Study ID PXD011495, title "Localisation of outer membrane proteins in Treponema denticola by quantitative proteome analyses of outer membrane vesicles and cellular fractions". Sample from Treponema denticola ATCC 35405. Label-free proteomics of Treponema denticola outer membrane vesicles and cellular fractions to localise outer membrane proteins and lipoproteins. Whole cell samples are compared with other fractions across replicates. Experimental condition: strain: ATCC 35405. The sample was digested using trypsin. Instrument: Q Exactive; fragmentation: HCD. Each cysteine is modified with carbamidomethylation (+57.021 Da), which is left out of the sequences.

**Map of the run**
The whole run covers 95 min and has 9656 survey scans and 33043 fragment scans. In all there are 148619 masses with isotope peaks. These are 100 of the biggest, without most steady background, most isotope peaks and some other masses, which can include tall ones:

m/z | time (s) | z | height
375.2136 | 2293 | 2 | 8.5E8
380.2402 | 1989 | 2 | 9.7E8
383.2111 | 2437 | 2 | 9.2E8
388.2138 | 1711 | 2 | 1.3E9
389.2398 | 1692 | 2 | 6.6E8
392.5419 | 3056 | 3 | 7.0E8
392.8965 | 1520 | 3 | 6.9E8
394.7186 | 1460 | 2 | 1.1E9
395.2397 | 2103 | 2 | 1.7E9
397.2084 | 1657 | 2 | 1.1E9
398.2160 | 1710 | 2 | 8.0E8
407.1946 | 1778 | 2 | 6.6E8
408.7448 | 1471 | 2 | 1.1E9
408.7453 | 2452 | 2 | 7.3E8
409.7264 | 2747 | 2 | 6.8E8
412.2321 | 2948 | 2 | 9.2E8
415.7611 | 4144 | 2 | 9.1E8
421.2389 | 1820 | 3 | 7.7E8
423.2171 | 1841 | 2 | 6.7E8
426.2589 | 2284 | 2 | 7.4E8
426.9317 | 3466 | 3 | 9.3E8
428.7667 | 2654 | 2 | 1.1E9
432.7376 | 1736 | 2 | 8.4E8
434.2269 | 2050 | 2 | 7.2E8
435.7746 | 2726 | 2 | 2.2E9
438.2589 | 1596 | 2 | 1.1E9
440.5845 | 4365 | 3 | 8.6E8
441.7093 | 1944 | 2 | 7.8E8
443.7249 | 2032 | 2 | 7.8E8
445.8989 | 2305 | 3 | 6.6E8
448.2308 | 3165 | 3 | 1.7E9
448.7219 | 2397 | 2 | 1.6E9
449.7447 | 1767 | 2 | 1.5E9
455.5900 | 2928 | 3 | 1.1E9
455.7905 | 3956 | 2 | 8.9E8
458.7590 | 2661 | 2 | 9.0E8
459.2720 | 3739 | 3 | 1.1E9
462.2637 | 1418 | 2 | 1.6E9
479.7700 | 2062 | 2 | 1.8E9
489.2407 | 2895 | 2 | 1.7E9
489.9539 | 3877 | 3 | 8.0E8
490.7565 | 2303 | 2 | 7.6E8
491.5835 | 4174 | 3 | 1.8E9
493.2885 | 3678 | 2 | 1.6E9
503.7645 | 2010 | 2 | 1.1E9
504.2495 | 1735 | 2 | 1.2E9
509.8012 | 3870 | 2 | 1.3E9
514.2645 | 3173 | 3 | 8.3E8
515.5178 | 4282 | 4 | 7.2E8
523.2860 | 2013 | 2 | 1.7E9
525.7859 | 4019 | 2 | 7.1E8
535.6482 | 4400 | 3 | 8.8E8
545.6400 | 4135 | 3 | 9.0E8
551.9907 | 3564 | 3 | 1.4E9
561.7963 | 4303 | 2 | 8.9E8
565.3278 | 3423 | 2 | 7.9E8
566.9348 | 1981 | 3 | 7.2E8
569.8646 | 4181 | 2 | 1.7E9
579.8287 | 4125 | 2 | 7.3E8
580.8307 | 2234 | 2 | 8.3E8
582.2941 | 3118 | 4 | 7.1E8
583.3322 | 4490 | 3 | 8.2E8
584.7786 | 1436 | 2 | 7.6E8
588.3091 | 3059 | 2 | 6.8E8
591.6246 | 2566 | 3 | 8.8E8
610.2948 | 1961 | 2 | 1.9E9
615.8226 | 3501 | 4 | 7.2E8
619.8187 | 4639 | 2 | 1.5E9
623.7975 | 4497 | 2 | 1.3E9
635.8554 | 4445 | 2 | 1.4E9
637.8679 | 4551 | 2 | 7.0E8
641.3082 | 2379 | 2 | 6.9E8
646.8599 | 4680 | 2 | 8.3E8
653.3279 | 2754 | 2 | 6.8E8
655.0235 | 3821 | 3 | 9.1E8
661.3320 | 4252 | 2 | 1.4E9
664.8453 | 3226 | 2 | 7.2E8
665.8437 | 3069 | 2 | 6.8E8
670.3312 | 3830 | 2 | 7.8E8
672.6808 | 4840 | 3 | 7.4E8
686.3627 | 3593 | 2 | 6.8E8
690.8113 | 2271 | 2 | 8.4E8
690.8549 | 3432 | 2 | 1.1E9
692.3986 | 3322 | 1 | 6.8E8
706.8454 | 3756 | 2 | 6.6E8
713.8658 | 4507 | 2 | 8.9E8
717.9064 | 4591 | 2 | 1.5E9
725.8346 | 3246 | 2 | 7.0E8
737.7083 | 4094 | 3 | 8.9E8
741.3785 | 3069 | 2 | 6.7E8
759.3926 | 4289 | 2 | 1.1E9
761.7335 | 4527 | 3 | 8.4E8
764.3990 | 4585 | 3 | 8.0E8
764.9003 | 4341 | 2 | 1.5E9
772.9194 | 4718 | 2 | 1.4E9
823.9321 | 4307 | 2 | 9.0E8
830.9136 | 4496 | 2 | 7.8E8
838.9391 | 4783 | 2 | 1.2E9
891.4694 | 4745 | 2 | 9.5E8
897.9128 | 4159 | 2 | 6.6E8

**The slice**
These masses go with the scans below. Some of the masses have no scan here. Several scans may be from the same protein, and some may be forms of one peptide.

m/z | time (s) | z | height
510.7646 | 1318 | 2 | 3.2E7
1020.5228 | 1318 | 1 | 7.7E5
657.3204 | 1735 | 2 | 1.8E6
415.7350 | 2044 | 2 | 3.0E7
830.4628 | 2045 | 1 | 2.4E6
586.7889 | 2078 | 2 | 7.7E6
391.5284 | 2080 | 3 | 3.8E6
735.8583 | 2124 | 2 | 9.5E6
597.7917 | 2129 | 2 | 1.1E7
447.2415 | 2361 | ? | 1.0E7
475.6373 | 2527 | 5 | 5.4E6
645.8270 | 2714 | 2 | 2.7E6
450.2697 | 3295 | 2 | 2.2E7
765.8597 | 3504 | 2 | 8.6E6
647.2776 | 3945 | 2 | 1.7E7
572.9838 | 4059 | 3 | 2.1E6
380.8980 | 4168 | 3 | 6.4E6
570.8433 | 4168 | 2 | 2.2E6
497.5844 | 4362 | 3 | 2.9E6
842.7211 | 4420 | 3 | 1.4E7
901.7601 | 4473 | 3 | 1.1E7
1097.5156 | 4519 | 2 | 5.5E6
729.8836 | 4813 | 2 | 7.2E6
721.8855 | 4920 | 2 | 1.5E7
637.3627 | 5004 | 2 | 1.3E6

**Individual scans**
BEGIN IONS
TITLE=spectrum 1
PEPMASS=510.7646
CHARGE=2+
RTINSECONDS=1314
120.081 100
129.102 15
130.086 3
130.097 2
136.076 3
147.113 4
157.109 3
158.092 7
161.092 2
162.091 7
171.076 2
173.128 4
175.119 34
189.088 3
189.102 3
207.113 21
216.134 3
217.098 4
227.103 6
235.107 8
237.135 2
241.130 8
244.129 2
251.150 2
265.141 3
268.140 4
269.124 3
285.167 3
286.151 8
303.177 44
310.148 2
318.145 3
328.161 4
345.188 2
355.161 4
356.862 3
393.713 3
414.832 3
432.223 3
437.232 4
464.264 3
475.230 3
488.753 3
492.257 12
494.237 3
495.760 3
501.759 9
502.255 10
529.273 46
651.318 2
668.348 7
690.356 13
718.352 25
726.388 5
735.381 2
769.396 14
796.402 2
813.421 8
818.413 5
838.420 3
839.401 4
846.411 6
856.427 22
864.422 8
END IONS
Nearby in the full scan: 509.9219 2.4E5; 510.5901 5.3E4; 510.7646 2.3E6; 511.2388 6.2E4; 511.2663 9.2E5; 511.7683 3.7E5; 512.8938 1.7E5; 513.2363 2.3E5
Matches: {"FSTRPEQR": "99%"}
Source protein: Threonine--tRNA ligase (thrS, Q73NR2)
Ion assignments: 120.081 is immonium F, 529.273 is y4, 303.177 is y2, 175.119 is y1, 718.352 is b6, 856.427 is y7-NH3, 207.113 is a2, 769.396 is y6-NH3, 690.356 is a6, 492.257 is b4, 502.255 is precursor-NH3^2, 501.759 is precursor-H2O^2, 286.151 is y2-NH3, 235.107 is b2, 668.348 is y5-NH3, 158.092 is y1-NH3, 846.411 is b7, 227.103 is internal PE, 818.413 is a7, 437.232 is y7^2, 217.098 is b2-H2O, 355.161 is internal PEQ, 157.109 is y1-H2O, 318.145 is b3-H2O, 189.088 is internal ST, 285.167 is y2-H2O, 393.713 is y6^2, 475.230 is b4-NH3, 265.141 is y4^2, 464.264 is a4, 432.223 is y3, 171.076 is internal ST-H2O, 345.188 is internal STR, 161.092 is internal ST-CO

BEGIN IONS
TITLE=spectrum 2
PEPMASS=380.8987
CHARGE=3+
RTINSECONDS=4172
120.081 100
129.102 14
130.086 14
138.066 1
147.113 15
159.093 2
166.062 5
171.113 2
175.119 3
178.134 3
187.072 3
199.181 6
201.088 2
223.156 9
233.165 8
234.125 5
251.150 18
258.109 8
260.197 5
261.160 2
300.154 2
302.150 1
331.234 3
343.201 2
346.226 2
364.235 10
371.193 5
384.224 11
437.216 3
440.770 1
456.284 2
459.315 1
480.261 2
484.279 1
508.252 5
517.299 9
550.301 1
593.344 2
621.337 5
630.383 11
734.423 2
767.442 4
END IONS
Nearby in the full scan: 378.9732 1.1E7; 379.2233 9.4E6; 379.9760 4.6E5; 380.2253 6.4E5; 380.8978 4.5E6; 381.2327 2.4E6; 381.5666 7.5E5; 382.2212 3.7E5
Matches: {"FLLHLGEALK": "99%"}
Source protein: ABC transporter, ATP-binding/permease protein (TDE_0691, Q73PV5)
Ion assignments: 120.081 is immonium F, 251.150 is internal LH, 147.113 is y1, 129.102 is y1-H2O, 130.086 is y1-NH3, 630.383 is y6, 384.224 is y7^2, 364.235 is internal LLH, 223.156 is internal LH-CO, 517.299 is y5, 233.165 is a2, 258.109 is internal GEA, 260.197 is y2, 371.193 is internal LGEA, 767.442 is y7, 187.072 is internal GE, 437.216 is internal HLGE, 331.234 is y3, 300.154 is internal LGE, 171.113 is internal LG, 201.088 is internal EA, 261.160 is b2, 440.770 is y8^2

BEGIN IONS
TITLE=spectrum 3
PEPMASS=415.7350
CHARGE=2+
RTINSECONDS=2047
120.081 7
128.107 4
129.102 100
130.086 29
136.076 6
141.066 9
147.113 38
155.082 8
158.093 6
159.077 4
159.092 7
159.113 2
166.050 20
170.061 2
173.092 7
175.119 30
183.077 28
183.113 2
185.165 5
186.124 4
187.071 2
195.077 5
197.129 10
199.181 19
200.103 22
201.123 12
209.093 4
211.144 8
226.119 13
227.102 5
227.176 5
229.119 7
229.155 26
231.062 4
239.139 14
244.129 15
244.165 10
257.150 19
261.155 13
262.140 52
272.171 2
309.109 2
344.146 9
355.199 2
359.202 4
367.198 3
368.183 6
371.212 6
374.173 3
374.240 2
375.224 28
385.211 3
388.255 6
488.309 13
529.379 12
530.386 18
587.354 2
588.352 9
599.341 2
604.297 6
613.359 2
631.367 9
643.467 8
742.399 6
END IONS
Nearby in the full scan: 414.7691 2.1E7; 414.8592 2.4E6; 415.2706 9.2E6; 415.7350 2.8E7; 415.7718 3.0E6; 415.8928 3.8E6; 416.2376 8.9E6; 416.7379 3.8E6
Matches: {"IIDDLNK": "85%"}
Source protein: ABC transporter, ATP-binding/permease protein (TDE_0691, Q73PV5)
Ion assignments: 129.102 is y1-H2O, 147.113 is y1, 130.086 is y1-NH3, 199.181 is a2, 244.129 is y2-NH3, 261.155 is y2, 604.297 is y5, 227.176 is b2, 374.240 is y3

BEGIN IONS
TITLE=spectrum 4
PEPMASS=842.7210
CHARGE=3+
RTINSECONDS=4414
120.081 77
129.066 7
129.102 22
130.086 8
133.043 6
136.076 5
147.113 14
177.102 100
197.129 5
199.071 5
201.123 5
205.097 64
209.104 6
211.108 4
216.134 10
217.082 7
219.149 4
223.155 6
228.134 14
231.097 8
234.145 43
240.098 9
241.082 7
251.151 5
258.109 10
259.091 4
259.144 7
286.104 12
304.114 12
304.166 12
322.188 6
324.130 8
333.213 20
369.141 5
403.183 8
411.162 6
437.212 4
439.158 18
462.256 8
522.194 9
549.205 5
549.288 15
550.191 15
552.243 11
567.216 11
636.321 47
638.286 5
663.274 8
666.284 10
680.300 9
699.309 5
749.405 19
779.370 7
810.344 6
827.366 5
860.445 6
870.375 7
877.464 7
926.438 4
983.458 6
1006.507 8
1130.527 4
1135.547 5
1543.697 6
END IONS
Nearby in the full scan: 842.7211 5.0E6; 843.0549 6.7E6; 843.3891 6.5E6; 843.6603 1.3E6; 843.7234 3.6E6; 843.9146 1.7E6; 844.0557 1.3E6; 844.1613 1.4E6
Matches: {"GFVQDDAHIFCTEEQISSEVSK": "99%"}
Source protein: Threonine--tRNA ligase (thrS, Q73NR2)
Ion assignments: 177.102 is a2, 120.081 is immonium F, 205.097 is b2, 636.321 is y6, 234.145 is y2, 129.102 is y1-H2O, 333.213 is y3, 749.405 is y7, 439.158 is internal DDAH, 549.288 is y5, 228.134 is internal VQ, 147.113 is y1, 304.166 is b3, 286.104 is internal SSE-H2O, 304.114 is internal SSE, 216.134 is y2-H2O, 258.109 is internal EQ, 240.098 is internal EQ-H2O, 130.086 is y1-NH3, 462.256 is y4, 403.183 is internal SSEV, 231.097 is internal TE, 1006.507 is y9, 324.130 is internal DAH, 870.375 is b8, 877.464 is y8, 241.082 is internal EE-H2O, 217.082 is internal SE, 860.445 is y8-NH3, 209.104 is internal AH, 1543.697 is y13, 983.458 is b9, 223.155 is internal HI-CO, 133.043 is immonium C(cam), 322.188 is internal AHI, 201.123 is internal IS, 251.151 is internal HI, 1135.547 is y10, 199.071 is internal SE-H2O, 1130.527 is b10, 437.212 is internal DAHI, 259.091 is internal EE

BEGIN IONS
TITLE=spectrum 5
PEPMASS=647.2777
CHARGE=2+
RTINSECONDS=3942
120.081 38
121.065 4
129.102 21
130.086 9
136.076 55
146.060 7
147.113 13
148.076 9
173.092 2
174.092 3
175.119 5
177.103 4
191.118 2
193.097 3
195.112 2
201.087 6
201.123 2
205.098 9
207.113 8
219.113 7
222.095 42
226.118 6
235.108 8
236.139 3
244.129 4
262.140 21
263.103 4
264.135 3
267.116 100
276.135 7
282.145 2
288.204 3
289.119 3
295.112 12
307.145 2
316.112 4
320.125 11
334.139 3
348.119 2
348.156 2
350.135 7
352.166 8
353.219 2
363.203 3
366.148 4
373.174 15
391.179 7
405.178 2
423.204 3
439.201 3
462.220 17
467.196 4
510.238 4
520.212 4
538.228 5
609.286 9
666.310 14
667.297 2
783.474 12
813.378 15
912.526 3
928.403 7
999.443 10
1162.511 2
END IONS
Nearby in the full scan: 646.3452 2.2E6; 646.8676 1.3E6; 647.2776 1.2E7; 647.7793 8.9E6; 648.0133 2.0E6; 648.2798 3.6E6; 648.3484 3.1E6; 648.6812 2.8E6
Matches: {"MYADFGFAEDK": "99%"}
Source protein: Threonine--tRNA ligase (thrS, Q73NR2)
Ion assignments: 267.116 is a2, 136.076 is immonium Y, 120.081 is immonium F, 262.140 is y2, 129.102 is y1-H2O, 462.220 is y4, 813.378 is y7, 373.174 is y3-H2O, 666.310 is y6, 147.113 is y1, 295.112 is b2, 320.125 is internal DFG, 999.443 is y9, 130.086 is y1-NH3, 609.286 is y5, 205.098 is internal FG, 235.108 is internal YA, 207.113 is internal YA-CO, 352.166 is internal FGF, 391.179 is y3, 350.135 is internal YAD, 928.403 is y8, 276.135 is internal GFA, 219.113 is internal FA, 201.087 is internal AE, 366.148 is b3, 316.112 is internal AED, 244.129 is y2-H2O, 467.196 is internal DFGF, 263.103 is internal DF, 177.103 is internal FG-CO, 334.139 is internal ADF, 423.204 is internal FGFA, 348.156 is internal FAE, 173.092 is internal AE-CO, 191.118 is internal FA-CO, 405.178 is internal GFAE, 1162.511 is y10

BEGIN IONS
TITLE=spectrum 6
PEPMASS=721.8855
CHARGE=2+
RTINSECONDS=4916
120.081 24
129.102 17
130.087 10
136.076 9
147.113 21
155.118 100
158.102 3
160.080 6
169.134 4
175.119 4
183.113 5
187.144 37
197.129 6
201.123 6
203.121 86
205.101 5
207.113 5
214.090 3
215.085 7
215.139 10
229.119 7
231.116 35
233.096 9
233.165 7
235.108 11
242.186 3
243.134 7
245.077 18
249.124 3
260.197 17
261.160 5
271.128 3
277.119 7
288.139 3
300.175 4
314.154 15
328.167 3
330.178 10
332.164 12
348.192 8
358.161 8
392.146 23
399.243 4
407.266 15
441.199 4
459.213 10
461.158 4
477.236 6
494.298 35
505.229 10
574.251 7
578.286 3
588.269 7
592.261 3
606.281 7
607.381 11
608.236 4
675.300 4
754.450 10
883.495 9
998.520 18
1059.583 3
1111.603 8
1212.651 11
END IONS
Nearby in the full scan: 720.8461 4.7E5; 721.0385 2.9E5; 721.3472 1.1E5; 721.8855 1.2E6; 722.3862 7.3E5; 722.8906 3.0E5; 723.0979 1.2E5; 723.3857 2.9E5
Matches: {"VMTLDEFISFLK": "99%"}
Source protein: Threonine--tRNA ligase (thrS, Q73NR2)
Ion assignments: 203.121 is a2, 187.144 is internal TL-CO, 494.298 is y4, 231.116 is b2, 120.081 is immonium F, 392.146 is internal DEF, 147.113 is y1, 998.520 is y8, 245.077 is internal DE, 129.102 is y1-H2O, 260.197 is y2, 314.154 is b3-H2O, 407.266 is y3, 332.164 is b3, 235.108 is internal SF, 607.381 is y5, 1212.651 is y10, 130.087 is y1-NH3, 215.139 is internal TL, 754.450 is y6, 505.229 is internal LDEF, 233.096 is internal MT, 883.495 is y7, 348.192 is internal FIS, 1111.603 is y9, 358.161 is internal LDE, 215.085 is internal MT-H2O, 229.119 is internal LD, 233.165 is internal FI-CO, 277.119 is internal EF, 197.129 is internal TL-H2O, 477.236 is internal EFIS, 201.123 is internal IS, 261.160 is internal FI, 205.101 is internal MT-CO, 207.113 is internal SF-CO, 183.113 is internal IS-H2O, 242.186 is y2-H2O, 249.124 is internal EF-CO

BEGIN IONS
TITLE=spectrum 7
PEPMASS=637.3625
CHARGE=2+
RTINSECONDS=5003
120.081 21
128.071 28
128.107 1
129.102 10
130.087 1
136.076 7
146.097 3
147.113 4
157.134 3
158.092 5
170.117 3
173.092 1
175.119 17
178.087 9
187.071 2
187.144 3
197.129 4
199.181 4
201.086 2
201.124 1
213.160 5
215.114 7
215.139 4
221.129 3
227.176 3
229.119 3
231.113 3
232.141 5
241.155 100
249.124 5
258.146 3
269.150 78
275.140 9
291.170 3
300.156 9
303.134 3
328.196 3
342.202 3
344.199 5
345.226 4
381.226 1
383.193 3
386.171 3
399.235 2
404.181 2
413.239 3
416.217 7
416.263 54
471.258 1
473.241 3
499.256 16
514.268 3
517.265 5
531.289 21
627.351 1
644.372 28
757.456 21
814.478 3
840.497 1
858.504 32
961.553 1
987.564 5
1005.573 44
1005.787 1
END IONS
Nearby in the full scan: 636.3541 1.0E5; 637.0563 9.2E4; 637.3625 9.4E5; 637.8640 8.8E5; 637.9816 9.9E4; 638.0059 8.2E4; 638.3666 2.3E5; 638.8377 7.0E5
Matches: {"[Delta:H(2)C(2)]-LEFTLIDALGR": "85%"}
Source protein: Threonine--tRNA ligase (thrS, Q73NR2)
Ion assignments: 241.155 is a2, 269.150 is b2, 416.263 is y4, 1005.573 is y9, 858.504 is y8, 644.372 is y6, 757.456 is y7, 120.081 is immonium F, 531.289 is y5, 175.119 is y1, 499.256 is b4-H2O, 300.156 is internal IDA, 215.114 is y2-NH3, 416.217 is b3, 232.141 is y2, 517.265 is b4, 249.124 is internal FT, 987.564 is y9-H2O, 158.092 is y1-NH3, 345.226 is y3, 215.139 is internal TL, 197.129 is internal TL-H2O, 199.181 is internal LI-CO, 328.196 is y3-NH3, 227.176 is internal LI, 342.202 is internal LID, 231.113 is internal FT-H2O, 229.119 is internal ID, 187.144 is internal TL-CO, 221.129 is internal FT-CO, 413.239 is internal LIDA, 187.071 is internal DA, 399.235 is y4-NH3, 840.497 is y8-H2O, 627.351 is y6-NH3, 201.124 is internal ID-CO

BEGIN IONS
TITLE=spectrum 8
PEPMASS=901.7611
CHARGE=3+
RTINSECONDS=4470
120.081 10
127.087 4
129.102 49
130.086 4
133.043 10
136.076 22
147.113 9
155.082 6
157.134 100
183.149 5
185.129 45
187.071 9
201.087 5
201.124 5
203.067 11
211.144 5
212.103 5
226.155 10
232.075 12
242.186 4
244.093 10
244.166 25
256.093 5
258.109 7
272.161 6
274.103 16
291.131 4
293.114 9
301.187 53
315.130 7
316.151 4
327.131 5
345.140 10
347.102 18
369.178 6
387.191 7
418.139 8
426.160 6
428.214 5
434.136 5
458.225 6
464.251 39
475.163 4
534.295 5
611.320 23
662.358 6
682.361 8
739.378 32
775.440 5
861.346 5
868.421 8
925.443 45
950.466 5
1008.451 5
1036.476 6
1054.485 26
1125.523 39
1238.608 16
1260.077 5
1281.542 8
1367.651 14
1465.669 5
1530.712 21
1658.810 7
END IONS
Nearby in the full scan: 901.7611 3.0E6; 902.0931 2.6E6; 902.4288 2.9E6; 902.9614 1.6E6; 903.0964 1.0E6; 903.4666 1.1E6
Matches: {"ALSDACADAGLKYEIAEGEGAFYGPK": "99%"}
Source protein: Threonine--tRNA ligase (thrS, Q73NR2)
Ion assignments: 157.134 is a2, 301.187 is y3, 129.102 is y1-H2O, 185.129 is b2, 925.443 is y9, 1125.523 is y11, 464.251 is y4, 739.378 is y7, 1054.485 is y10, 244.166 is y2, 611.320 is y5, 136.076 is immonium Y, 1530.712 is y14, 347.102 is internal DAC, 1238.608 is y12, 274.103 is internal SDA, 1367.651 is y13, 232.075 is internal AC, 203.067 is internal SD, 120.081 is immonium F, 133.043 is immonium C(cam), 244.093 is internal DAG, 226.155 is y2-H2O, 187.071 is internal DA, 293.114 is internal YE, 147.113 is y1, 418.139 is internal DACA, 682.361 is y6, 868.421 is y8, 1658.810 is y15, 258.109 is internal ADA, 315.130 is internal ADAG, 387.191 is b4, 272.161 is b3, 369.178 is b4-H2O, 1036.476 is y10-H2O, 155.082 is internal GP, 458.225 is b5, 201.124 is internal LS, 201.087 is internal AE, 534.295 is internal LKYE, 1465.669 is b14, 256.093 is internal SDA-H2O, 1260.077 is y24^2, 434.136 is internal SDAC, 242.186 is internal LK, 316.151 is internal LSD, 127.087 is internal GP-CO, 130.086 is y1-NH3

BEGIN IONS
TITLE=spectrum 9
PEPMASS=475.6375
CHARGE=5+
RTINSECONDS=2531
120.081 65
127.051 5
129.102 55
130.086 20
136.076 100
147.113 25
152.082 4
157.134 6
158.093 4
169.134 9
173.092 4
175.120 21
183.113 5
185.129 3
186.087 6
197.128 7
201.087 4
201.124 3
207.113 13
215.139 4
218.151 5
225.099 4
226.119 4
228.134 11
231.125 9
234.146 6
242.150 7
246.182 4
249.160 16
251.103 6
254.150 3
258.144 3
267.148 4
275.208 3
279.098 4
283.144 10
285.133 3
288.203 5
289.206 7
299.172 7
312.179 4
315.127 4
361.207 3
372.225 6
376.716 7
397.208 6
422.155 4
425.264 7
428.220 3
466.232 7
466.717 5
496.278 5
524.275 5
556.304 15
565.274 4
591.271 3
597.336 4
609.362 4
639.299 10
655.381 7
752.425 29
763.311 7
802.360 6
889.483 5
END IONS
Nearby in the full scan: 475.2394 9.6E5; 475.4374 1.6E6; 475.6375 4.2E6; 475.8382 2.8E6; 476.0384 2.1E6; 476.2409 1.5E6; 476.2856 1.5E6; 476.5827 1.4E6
Matches: {"LNAEYIGDDNNKHHPVMLHR as its M+1 isotope": "98%"}
Source protein: Threonine--tRNA ligase (thrS, Q73NR2)
Ion assignments: 136.076 is immonium Y, 752.425 is y6, 175.120 is y1, 556.304 is y4, 228.134 is b2, 425.264 is y3, 299.172 is b3, 376.716 is y6^2, 655.381 is y5, 802.360 is b14-H2O^2, 889.483 is y7, 158.093 is y1-NH3, 312.179 is y2, 591.271 is b5, 428.220 is b4

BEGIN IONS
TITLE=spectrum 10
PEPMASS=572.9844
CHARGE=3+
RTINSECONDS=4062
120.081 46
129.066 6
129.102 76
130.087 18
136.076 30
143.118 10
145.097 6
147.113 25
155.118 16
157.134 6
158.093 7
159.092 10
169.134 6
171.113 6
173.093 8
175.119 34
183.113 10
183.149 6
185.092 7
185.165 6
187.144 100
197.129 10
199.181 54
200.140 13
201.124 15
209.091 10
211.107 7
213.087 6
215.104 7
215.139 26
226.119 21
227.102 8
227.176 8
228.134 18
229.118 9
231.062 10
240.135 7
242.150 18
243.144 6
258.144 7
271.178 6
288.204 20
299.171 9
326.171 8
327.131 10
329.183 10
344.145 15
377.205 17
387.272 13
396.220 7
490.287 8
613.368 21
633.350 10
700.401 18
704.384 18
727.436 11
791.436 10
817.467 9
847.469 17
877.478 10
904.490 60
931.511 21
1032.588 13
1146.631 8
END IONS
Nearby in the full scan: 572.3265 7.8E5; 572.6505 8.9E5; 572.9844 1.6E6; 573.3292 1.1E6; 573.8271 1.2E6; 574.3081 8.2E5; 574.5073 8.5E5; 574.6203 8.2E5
Matches: {"IIDDLNKGFSPEVLR as its M+1 isotope": "99%"}
Source protein: ABC transporter, ATP-binding/permease protein (TDE_0691, Q73PV5)
Ion assignments: 904.490 is y8, 199.181 is a2, 120.081 is immonium F, 175.119 is y1, 613.368 is y5, 288.204 is y2, 700.401 is y6, 847.469 is y7, 344.145 is internal IDD, 387.272 is y3, 1032.588 is y9, 326.171 is internal PEV, 227.176 is b2, 1146.631 is y10, 158.093 is y1-NH3, 271.178 is y2-NH3

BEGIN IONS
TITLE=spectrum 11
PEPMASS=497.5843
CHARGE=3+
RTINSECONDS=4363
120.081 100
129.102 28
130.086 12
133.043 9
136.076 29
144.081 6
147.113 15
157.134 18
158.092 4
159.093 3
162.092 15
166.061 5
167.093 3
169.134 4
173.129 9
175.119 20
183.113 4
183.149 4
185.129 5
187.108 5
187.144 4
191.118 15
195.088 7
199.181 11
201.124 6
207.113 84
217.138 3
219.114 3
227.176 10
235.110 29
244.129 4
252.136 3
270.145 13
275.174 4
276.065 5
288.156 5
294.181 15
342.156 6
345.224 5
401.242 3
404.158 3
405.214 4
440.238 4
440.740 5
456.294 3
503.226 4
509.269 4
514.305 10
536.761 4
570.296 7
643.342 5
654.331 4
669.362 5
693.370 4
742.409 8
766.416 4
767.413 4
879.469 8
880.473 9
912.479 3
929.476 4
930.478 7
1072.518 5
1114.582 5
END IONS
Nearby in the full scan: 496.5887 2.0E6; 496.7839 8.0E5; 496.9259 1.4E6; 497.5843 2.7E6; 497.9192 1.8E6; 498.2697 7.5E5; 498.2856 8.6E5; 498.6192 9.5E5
Matches: {"SFALCDKVFEFK": "99%"}
Source protein: ABC transporter, ATP-binding/permease protein (TDE_0691, Q73PV5)
Ion assignments: 120.081 is immonium F, 207.113 is a2, 235.110 is b2, 129.102 is y1-H2O, 157.134 is internal AL-CO, 191.118 is internal FA-CO, 294.181 is y2, 147.113 is y1, 130.086 is y1-NH3, 133.043 is immonium C(cam), 570.296 is y4, 1072.518 is y8, 185.129 is internal AL, 276.065 is internal CD, 669.362 is y5, 405.214 is y3-H2O, 536.761 is y8^2, 503.226 is internal CDKV, 244.129 is internal DK, 404.158 is internal CDK, 219.114 is internal FA, 912.479 is y7
Another precursor seems to contribute: LSSLIIIMPHHVEPLER, charge 4, m/z 496.78; its peaks: 175.119 is y1, 201.124 is b2, 288.156 is b3, 401.242 is b4, 643.342 is y5, 742.409 is y6, 879.469 is y7

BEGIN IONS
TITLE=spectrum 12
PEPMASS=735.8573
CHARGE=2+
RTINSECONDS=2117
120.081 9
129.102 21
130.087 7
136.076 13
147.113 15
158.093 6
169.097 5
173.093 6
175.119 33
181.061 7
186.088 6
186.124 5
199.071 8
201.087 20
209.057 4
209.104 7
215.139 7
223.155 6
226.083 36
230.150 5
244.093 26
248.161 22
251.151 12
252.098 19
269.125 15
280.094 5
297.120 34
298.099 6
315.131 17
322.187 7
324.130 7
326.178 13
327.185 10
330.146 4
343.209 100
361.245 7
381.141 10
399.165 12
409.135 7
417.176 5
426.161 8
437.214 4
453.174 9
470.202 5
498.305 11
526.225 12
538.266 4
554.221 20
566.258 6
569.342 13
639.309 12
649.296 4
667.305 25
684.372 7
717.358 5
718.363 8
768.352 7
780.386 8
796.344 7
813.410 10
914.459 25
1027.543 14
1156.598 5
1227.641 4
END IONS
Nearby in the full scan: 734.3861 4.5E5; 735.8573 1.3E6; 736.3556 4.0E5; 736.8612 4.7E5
Matches: {"ENAELTEDAHITK": "99%"}
Source protein: ABC transporter, ATP-binding/permease protein (TDE_0691, Q73PV5)
Ion assignments: 226.083 is b2-H2O, 297.120 is b3-H2O, 244.093 is b2, 914.459 is y8, 248.161 is y2, 129.102 is y1-H2O, 315.131 is b3, 147.113 is y1, 1027.543 is y9, 569.342 is y5, 498.305 is y4, 813.410 is y7, 453.174 is internal EDAH, 426.161 is b4-H2O, 361.245 is y3, 324.130 is internal DAH, 130.087 is y1-NH3, 684.372 is y6, 322.187 is internal AHI, 230.150 is y2-H2O, 437.214 is internal DAHI

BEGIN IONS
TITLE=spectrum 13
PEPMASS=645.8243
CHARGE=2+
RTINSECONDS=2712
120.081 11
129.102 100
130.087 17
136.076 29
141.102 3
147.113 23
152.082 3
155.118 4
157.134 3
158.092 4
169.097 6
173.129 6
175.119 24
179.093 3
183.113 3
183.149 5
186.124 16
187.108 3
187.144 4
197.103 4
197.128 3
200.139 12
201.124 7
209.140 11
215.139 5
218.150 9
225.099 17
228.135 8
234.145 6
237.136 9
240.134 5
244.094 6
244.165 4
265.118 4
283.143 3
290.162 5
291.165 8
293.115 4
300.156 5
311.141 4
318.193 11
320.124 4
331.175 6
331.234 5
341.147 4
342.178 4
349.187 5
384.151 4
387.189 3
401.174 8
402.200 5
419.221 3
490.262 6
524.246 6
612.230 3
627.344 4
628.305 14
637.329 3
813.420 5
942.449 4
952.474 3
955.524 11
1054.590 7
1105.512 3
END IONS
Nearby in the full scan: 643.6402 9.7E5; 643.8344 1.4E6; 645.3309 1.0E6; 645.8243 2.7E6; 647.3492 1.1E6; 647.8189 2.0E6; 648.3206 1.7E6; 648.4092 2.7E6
Matches: {"GKYEGDFYLAK": "99%"}
Source protein: Beta-lactamase, putative (TDE_2095, Q73KX2)
Ion assignments: 129.102 is y1-H2O, 136.076 is immonium Y, 147.113 is y1, 130.087 is y1-NH3, 186.124 is b2, 200.139 is y2-H2O, 120.081 is immonium F, 218.150 is y2, 201.124 is y2-NH3, 331.175 is b3-H2O, 169.097 is b2-NH3, 813.420 is y7, 331.234 is y3, 349.187 is b3, 320.124 is internal GDF, 942.449 is y8, 1105.512 is y9

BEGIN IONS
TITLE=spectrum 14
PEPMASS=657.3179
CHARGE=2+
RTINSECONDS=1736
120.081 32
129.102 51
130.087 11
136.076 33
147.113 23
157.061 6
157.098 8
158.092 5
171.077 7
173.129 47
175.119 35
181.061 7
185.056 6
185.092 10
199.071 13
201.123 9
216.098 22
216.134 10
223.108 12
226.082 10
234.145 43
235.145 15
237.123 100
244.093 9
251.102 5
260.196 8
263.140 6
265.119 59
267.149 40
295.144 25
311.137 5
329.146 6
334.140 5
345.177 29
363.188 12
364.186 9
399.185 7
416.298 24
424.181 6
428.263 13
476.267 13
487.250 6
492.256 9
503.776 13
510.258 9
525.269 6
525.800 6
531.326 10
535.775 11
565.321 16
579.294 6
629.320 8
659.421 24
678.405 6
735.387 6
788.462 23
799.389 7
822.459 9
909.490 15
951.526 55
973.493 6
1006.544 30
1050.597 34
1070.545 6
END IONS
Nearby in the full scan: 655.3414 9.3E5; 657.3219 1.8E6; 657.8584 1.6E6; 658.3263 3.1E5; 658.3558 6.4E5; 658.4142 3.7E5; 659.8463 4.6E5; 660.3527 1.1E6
Matches: {"NEPSGSLHGIM[Oxidation]R": "90%"}
Source protein: Threonine--tRNA ligase (thrS, Q73NR2)
Ion assignments: 175.119 is y1, 1006.544 is y10-CH4SO, 216.098 is a2, 565.321 is y5-CH4SO, 909.490 is y9-CH4SO, 428.263 is y4-CH4SO, 503.776 is y10-CH4SO^2, 363.188 is y6-NH3^2, 535.775 is y10^2, 226.082 is b2-H2O, 244.093 is b2, 492.256 is y4, 822.459 is y8-CH4SO, 629.320 is y5, 1070.545 is y10, 973.493 is y9, 487.250 is y9^2, 678.405 is y6-CH4SO, 158.092 is y1-NH3
Another precursor seems to contribute: TYVYEKDKLR, charge 2, m/z 657.86; its peaks: 265.119 is b2, 364.186 is b3, 416.298 is y3, 531.326 is y4, 659.421 is y5, 788.462 is y6, 951.526 is y7, 1050.597 is y8

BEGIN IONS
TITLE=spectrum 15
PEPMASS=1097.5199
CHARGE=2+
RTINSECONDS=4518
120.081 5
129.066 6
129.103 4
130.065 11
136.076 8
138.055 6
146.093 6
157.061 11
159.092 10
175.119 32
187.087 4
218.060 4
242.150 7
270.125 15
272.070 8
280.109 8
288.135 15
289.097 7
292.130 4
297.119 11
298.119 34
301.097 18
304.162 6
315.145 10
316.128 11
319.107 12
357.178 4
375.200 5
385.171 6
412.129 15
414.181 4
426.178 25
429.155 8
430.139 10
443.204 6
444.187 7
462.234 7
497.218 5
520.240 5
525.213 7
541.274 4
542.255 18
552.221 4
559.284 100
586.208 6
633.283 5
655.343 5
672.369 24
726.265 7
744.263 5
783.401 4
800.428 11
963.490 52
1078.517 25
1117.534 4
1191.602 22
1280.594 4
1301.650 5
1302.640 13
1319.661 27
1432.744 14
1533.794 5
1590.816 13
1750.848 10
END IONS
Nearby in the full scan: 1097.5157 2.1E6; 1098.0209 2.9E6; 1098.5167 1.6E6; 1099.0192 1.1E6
Matches: {"EWQCGTIQLDYQLPSAER": "99%"}
Source protein: Threonine--tRNA ligase (thrS, Q73NR2)
Ion assignments: 559.284 is y5, 963.490 is y8, 298.119 is b2-H2O, 175.119 is y1, 1319.661 is y11, 1078.517 is y9, 426.178 is b3-H2O, 672.369 is y6, 1191.602 is y10, 301.097 is internal CGT-H2O, 542.255 is y5-NH3, 288.135 is a2, 1432.744 is y12, 1590.816 is y14, 1302.640 is y11-NH3, 319.107 is internal CGT, 800.428 is y7, 316.128 is b2, 315.145 is internal WQ, 1750.848 is y15, 159.092 is immonium W, 136.076 is immonium Y, 444.187 is b3, 289.097 is internal QC, 242.150 is internal IQ, 462.234 is y4, 586.208 is b4-H2O, 304.162 is y2, 385.171 is internal PSAE, 1533.794 is y13, 375.200 is y3, 1301.650 is y11-H2O, 520.240 is internal QLDY, 655.343 is y6-NH3, 541.274 is y5-H2O, 218.060 is internal CG, 292.130 is internal YQ, 357.178 is internal QLD, 783.401 is y7-NH3

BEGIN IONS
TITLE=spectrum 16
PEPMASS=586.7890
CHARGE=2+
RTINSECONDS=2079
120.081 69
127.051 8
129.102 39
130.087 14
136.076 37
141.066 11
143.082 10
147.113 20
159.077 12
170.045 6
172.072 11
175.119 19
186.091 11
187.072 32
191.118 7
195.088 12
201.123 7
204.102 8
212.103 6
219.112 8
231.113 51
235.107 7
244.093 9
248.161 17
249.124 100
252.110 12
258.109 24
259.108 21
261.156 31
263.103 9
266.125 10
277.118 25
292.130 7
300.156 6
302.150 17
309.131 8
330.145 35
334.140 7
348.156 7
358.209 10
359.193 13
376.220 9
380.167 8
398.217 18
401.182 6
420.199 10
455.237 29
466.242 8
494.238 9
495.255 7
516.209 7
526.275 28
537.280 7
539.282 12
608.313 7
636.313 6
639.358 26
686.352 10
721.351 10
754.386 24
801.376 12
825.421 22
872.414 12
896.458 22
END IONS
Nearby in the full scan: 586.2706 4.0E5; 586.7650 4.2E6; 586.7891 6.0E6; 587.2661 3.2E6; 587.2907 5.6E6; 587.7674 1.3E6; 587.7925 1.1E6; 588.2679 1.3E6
Matches: {"EFAADLAGHNK": "99%"}
Source protein: ABC transporter, ATP-binding/permease protein (TDE_0691, Q73PV5)
Ion assignments: 249.124 is a2, 120.081 is immonium F, 129.102 is y1-H2O, 330.145 is b3-H2O, 187.072 is internal AD, 261.156 is y2, 455.237 is y4, 526.275 is y5, 639.358 is y6, 277.118 is b2, 754.386 is y7, 258.109 is internal AAD, 896.458 is y9, 825.421 is y8, 259.108 is b2-H2O, 147.113 is y1, 398.217 is y3, 130.087 is y1-NH3, 159.077 is internal AD-CO, 195.088 is internal GH, 252.110 is internal HN, 143.082 is internal AA, 266.125 is internal AGH, 309.131 is internal GHN, 380.167 is internal AGHN, 219.112 is internal FA, 191.118 is internal FA-CO, 348.156 is b3, 516.209 is b5-H2O, 401.182 is b4-H2O, 300.156 is internal ADL

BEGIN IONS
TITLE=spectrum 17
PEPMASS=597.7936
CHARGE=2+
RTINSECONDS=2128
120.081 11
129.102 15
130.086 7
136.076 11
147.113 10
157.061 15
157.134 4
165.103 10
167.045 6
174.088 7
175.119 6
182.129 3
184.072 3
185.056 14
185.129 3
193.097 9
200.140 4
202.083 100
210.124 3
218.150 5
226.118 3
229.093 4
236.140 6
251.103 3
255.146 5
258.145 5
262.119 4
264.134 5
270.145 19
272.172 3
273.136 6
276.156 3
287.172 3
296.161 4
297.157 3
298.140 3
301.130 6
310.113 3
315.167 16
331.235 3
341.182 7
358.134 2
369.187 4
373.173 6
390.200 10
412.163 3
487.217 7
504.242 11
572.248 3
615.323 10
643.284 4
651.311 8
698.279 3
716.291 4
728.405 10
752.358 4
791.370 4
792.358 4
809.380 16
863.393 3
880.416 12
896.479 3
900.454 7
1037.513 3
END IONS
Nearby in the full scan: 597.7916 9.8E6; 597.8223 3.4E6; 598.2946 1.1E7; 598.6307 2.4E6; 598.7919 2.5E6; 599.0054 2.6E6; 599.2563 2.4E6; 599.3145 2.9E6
Matches: {"SNLAGTFNNEK": "99%"}
Source protein: ABC transporter, ATP-binding/permease protein (TDE_0691, Q73PV5)
Ion assignments: 202.083 is b2, 315.167 is b3, 809.380 is y7, 129.102 is y1-H2O, 185.056 is b2-NH3, 880.416 is y8, 120.081 is immonium F, 504.242 is y4, 147.113 is y1, 390.200 is y3, 651.311 is y5, 130.086 is y1-NH3, 174.088 is a2, 487.217 is y4-NH3, 373.173 is y3-NH3, 258.145 is y2-H2O, 262.119 is internal FN, 792.358 is y7-NH3, 157.134 is internal LA-CO, 752.358 is y6, 791.370 is y7-H2O, 229.093 is internal NN, 276.156 is y2, 298.140 is b3-NH3, 287.172 is a3, 185.129 is internal LA, 184.072 is b2-H2O, 863.393 is y8-NH3, 297.157 is b3-H2O, 358.134 is internal NNE

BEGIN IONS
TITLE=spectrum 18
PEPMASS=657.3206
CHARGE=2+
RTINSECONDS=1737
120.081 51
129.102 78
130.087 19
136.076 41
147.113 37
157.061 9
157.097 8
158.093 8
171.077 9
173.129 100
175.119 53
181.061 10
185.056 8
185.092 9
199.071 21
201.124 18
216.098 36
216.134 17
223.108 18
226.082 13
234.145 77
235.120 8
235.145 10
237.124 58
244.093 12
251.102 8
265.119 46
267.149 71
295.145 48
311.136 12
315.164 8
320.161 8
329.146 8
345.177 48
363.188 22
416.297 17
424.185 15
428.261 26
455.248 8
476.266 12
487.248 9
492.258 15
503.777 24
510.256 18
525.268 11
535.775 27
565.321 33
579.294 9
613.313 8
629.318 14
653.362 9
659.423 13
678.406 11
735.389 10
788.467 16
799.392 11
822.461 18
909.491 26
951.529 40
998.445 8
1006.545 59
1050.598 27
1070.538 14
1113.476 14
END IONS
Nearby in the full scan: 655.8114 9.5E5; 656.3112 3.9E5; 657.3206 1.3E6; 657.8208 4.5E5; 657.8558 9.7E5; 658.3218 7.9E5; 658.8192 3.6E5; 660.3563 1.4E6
The same precursor as scan 14 and at about the same time. Recurring here: scan 14's b2, y1, y4, y5, y9^2, y10 and y10^2.
Matches: {"NEPSGSLHGIM[Oxidation]R": "90%"}
Source protein: Threonine--tRNA ligase (thrS, Q73NR2)
Ion assignments: 1006.545 is y10-CH4SO, 175.119 is y1, 216.098 is a2, 565.321 is y5-CH4SO, 535.775 is y10^2, 428.261 is y4-CH4SO, 909.491 is y9-CH4SO, 503.777 is y10-CH4SO^2, 363.188 is y6-NH3^2, 822.461 is y8-CH4SO, 492.258 is y4, 1070.538 is y10, 629.318 is y5, 226.082 is b2-H2O, 244.093 is b2, 678.406 is y6-CH4SO, 487.248 is y9^2, 455.248 is y9-CH4SO^2, 158.093 is y1-NH3
Another precursor seems to contribute: TYVYEKDKLR, charge 2, m/z 657.86; its peaks: 265.119 is b2, 416.297 is y3, 659.423 is y5, 788.467 is y6, 951.529 is y7, 1050.598 is y8

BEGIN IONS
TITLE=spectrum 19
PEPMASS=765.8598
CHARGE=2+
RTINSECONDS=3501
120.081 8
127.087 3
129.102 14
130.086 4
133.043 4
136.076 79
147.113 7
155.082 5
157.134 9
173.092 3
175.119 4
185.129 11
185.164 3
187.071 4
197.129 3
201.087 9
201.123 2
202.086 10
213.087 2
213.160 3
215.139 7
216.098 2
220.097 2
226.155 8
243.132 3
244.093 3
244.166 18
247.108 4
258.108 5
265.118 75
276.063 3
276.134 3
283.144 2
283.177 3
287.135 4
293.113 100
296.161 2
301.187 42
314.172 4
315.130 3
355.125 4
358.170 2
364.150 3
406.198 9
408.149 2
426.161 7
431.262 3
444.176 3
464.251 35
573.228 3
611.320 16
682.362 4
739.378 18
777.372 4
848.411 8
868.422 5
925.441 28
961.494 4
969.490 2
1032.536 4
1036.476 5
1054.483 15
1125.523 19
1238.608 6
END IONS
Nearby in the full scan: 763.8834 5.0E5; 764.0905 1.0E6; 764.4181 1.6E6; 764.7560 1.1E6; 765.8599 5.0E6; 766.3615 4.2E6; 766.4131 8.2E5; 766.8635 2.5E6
Relative to scan 8, this peptide measures about 1172.56 Da lighter. The peaks in common include scan 8's y5, y6, y7, y8, y9, y10, y11 and y12. Shifted by that mass: that scan's b14 to 293.113 (b2 here).
Matches: {"YEIAEGEGAFYGPK": "99%"}
Source protein: Threonine--tRNA ligase (thrS, Q73NR2)
Ion assignments: 293.113 is b2, 136.076 is immonium Y, 265.118 is a2, 301.187 is y3, 464.251 is y4, 925.441 is y9, 1125.523 is y11, 244.166 is y2, 739.378 is y7, 611.320 is y5, 1054.483 is y10, 129.102 is y1-H2O, 185.129 is internal IA, 406.198 is b3, 201.087 is internal AE, 157.134 is internal IA-CO, 120.081 is immonium F, 226.155 is y2-H2O, 215.139 is internal EI-CO, 147.113 is y1, 1238.608 is y12, 1036.476 is y10-H2O, 258.108 is internal AEG, 868.422 is y8, 155.082 is internal GP, 187.071 is internal EG, 314.172 is internal EIA, 682.362 is y6, 130.086 is y1-NH3, 173.092 is internal AE-CO, 283.177 is y3-H2O, 276.134 is internal GAF, 244.093 is internal GEG, 127.087 is internal GP-CO, 315.130 is internal GEGA, 243.132 is internal EI, 296.161 is internal EIA-H2O

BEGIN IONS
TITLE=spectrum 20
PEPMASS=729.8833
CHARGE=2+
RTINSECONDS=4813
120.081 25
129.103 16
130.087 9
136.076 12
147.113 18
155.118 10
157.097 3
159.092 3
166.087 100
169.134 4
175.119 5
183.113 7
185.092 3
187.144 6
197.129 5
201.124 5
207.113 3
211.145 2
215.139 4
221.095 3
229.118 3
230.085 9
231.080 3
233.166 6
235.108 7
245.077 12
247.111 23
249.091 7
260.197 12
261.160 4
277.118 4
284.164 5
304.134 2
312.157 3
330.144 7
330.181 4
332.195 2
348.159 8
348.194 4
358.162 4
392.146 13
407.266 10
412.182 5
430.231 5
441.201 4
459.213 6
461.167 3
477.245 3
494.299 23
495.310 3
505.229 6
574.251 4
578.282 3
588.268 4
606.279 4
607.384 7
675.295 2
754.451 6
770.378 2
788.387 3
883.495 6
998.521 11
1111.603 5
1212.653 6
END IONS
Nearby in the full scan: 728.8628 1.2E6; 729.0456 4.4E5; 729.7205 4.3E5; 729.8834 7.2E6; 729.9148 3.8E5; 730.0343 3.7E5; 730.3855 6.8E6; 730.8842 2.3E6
Relative to scan 6, this peptide measures about 16.00 Da heavier. The peaks in common include scan 6's y3, y4, y5, y6, y7, y8, y9 and y10. Moved by the same mass: scan 6's b2 to 247.111, b3 to 348.159.
Matches: {"VM[Oxidation]TLDEFISFLK": "99%"}
Source protein: Threonine--tRNA ligase (thrS, Q73NR2)
Ion assignments: 120.081 is immonium F, 494.299 is y4, 247.111 is b2, 147.113 is y1, 129.103 is y1-H2O, 392.146 is internal DEF, 260.197 is y2, 998.521 is y8, 407.266 is y3, 130.087 is y1-NH3, 348.159 is b3, 183.113 is b2-CH4SO, 607.384 is y5, 1212.653 is y10, 505.229 is internal LDEF, 883.495 is y7, 754.451 is y6, 459.213 is internal TLDE, 1111.603 is y9, 330.181 is internal FIS-H2O, 348.194 is internal FIS, 358.162 is internal LDE, 788.387 is b7-CH4SO

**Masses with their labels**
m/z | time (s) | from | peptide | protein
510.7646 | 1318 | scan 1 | FSTRPEQR | thrS
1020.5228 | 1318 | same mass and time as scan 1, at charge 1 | FSTRPEQR | thrS
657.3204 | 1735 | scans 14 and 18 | NEPSGSLHGIM[Oxidation]R | thrS
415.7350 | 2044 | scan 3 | IIDDLNK | ABC transporter, ATP-binding/permease protein (Q73PV5)
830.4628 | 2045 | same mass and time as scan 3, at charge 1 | IIDDLNK | ABC transporter, ATP-binding/permease protein (Q73PV5)
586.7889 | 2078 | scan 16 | EFAADLAGHNK | ABC transporter, ATP-binding/permease protein (Q73PV5)
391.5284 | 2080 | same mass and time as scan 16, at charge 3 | EFAADLAGHNK | ABC transporter, ATP-binding/permease protein (Q73PV5)
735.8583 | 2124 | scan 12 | ENAELTEDAHITK | ABC transporter, ATP-binding/permease protein (Q73PV5)
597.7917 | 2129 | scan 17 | SNLAGTFNNEK | ABC transporter, ATP-binding/permease protein (Q73PV5)
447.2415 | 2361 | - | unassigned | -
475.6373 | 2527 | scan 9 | LNAEYIGDDNNKHHPVMLHR as its M+1 isotope | thrS
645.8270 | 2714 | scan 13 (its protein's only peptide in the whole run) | GKYEGDFYLAK | Beta-lactamase, putative (Q73KX2) (rests on one peptide)
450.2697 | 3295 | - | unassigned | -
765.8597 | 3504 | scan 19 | YEIAEGEGAFYGPK | thrS
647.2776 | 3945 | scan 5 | MYADFGFAEDK | thrS
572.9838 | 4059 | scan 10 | IIDDLNKGFSPEVLR as its M+1 isotope | ABC transporter, ATP-binding/permease protein (Q73PV5)
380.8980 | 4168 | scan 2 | FLLHLGEALK | ABC transporter, ATP-binding/permease protein (Q73PV5)
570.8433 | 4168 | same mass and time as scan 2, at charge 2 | FLLHLGEALK | ABC transporter, ATP-binding/permease protein (Q73PV5)
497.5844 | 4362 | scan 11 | SFALCDKVFEFK | ABC transporter, ATP-binding/permease protein (Q73PV5)
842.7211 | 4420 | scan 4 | GFVQDDAHIFCTEEQISSEVSK | thrS
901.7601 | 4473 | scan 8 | ALSDACADAGLKYEIAEGEGAFYGPK | thrS
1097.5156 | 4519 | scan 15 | EWQCGTIQLDYQLPSAER | thrS
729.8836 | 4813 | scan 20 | VM[Oxidation]TLDEFISFLK | thrS
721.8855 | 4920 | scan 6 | VMTLDEFISFLK | thrS
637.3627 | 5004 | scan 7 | [Delta:H(2)C(2)]-LEFTLIDALGR | thrS

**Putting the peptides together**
- Scans 1, 4, 5, 6, 7, 8, 9, 14, 15, 18, 19 and 20: 10 peptides of Threonine--tRNA ligase (thrS, Q73NR2). These scans cover residues 306-317, 320-341, 349-359, 364-371, 384-458 and 563-574 of its 585 residues.
- Scans 2, 3, 10, 11, 12, 16 and 17: 7 peptides of ABC transporter, ATP-binding/permease protein (TDE_0691, Q73PV5). These scans cover residues 35-49, 96-106, 186-195, 307-317, 415-427 and 515-526 of its 528 residues.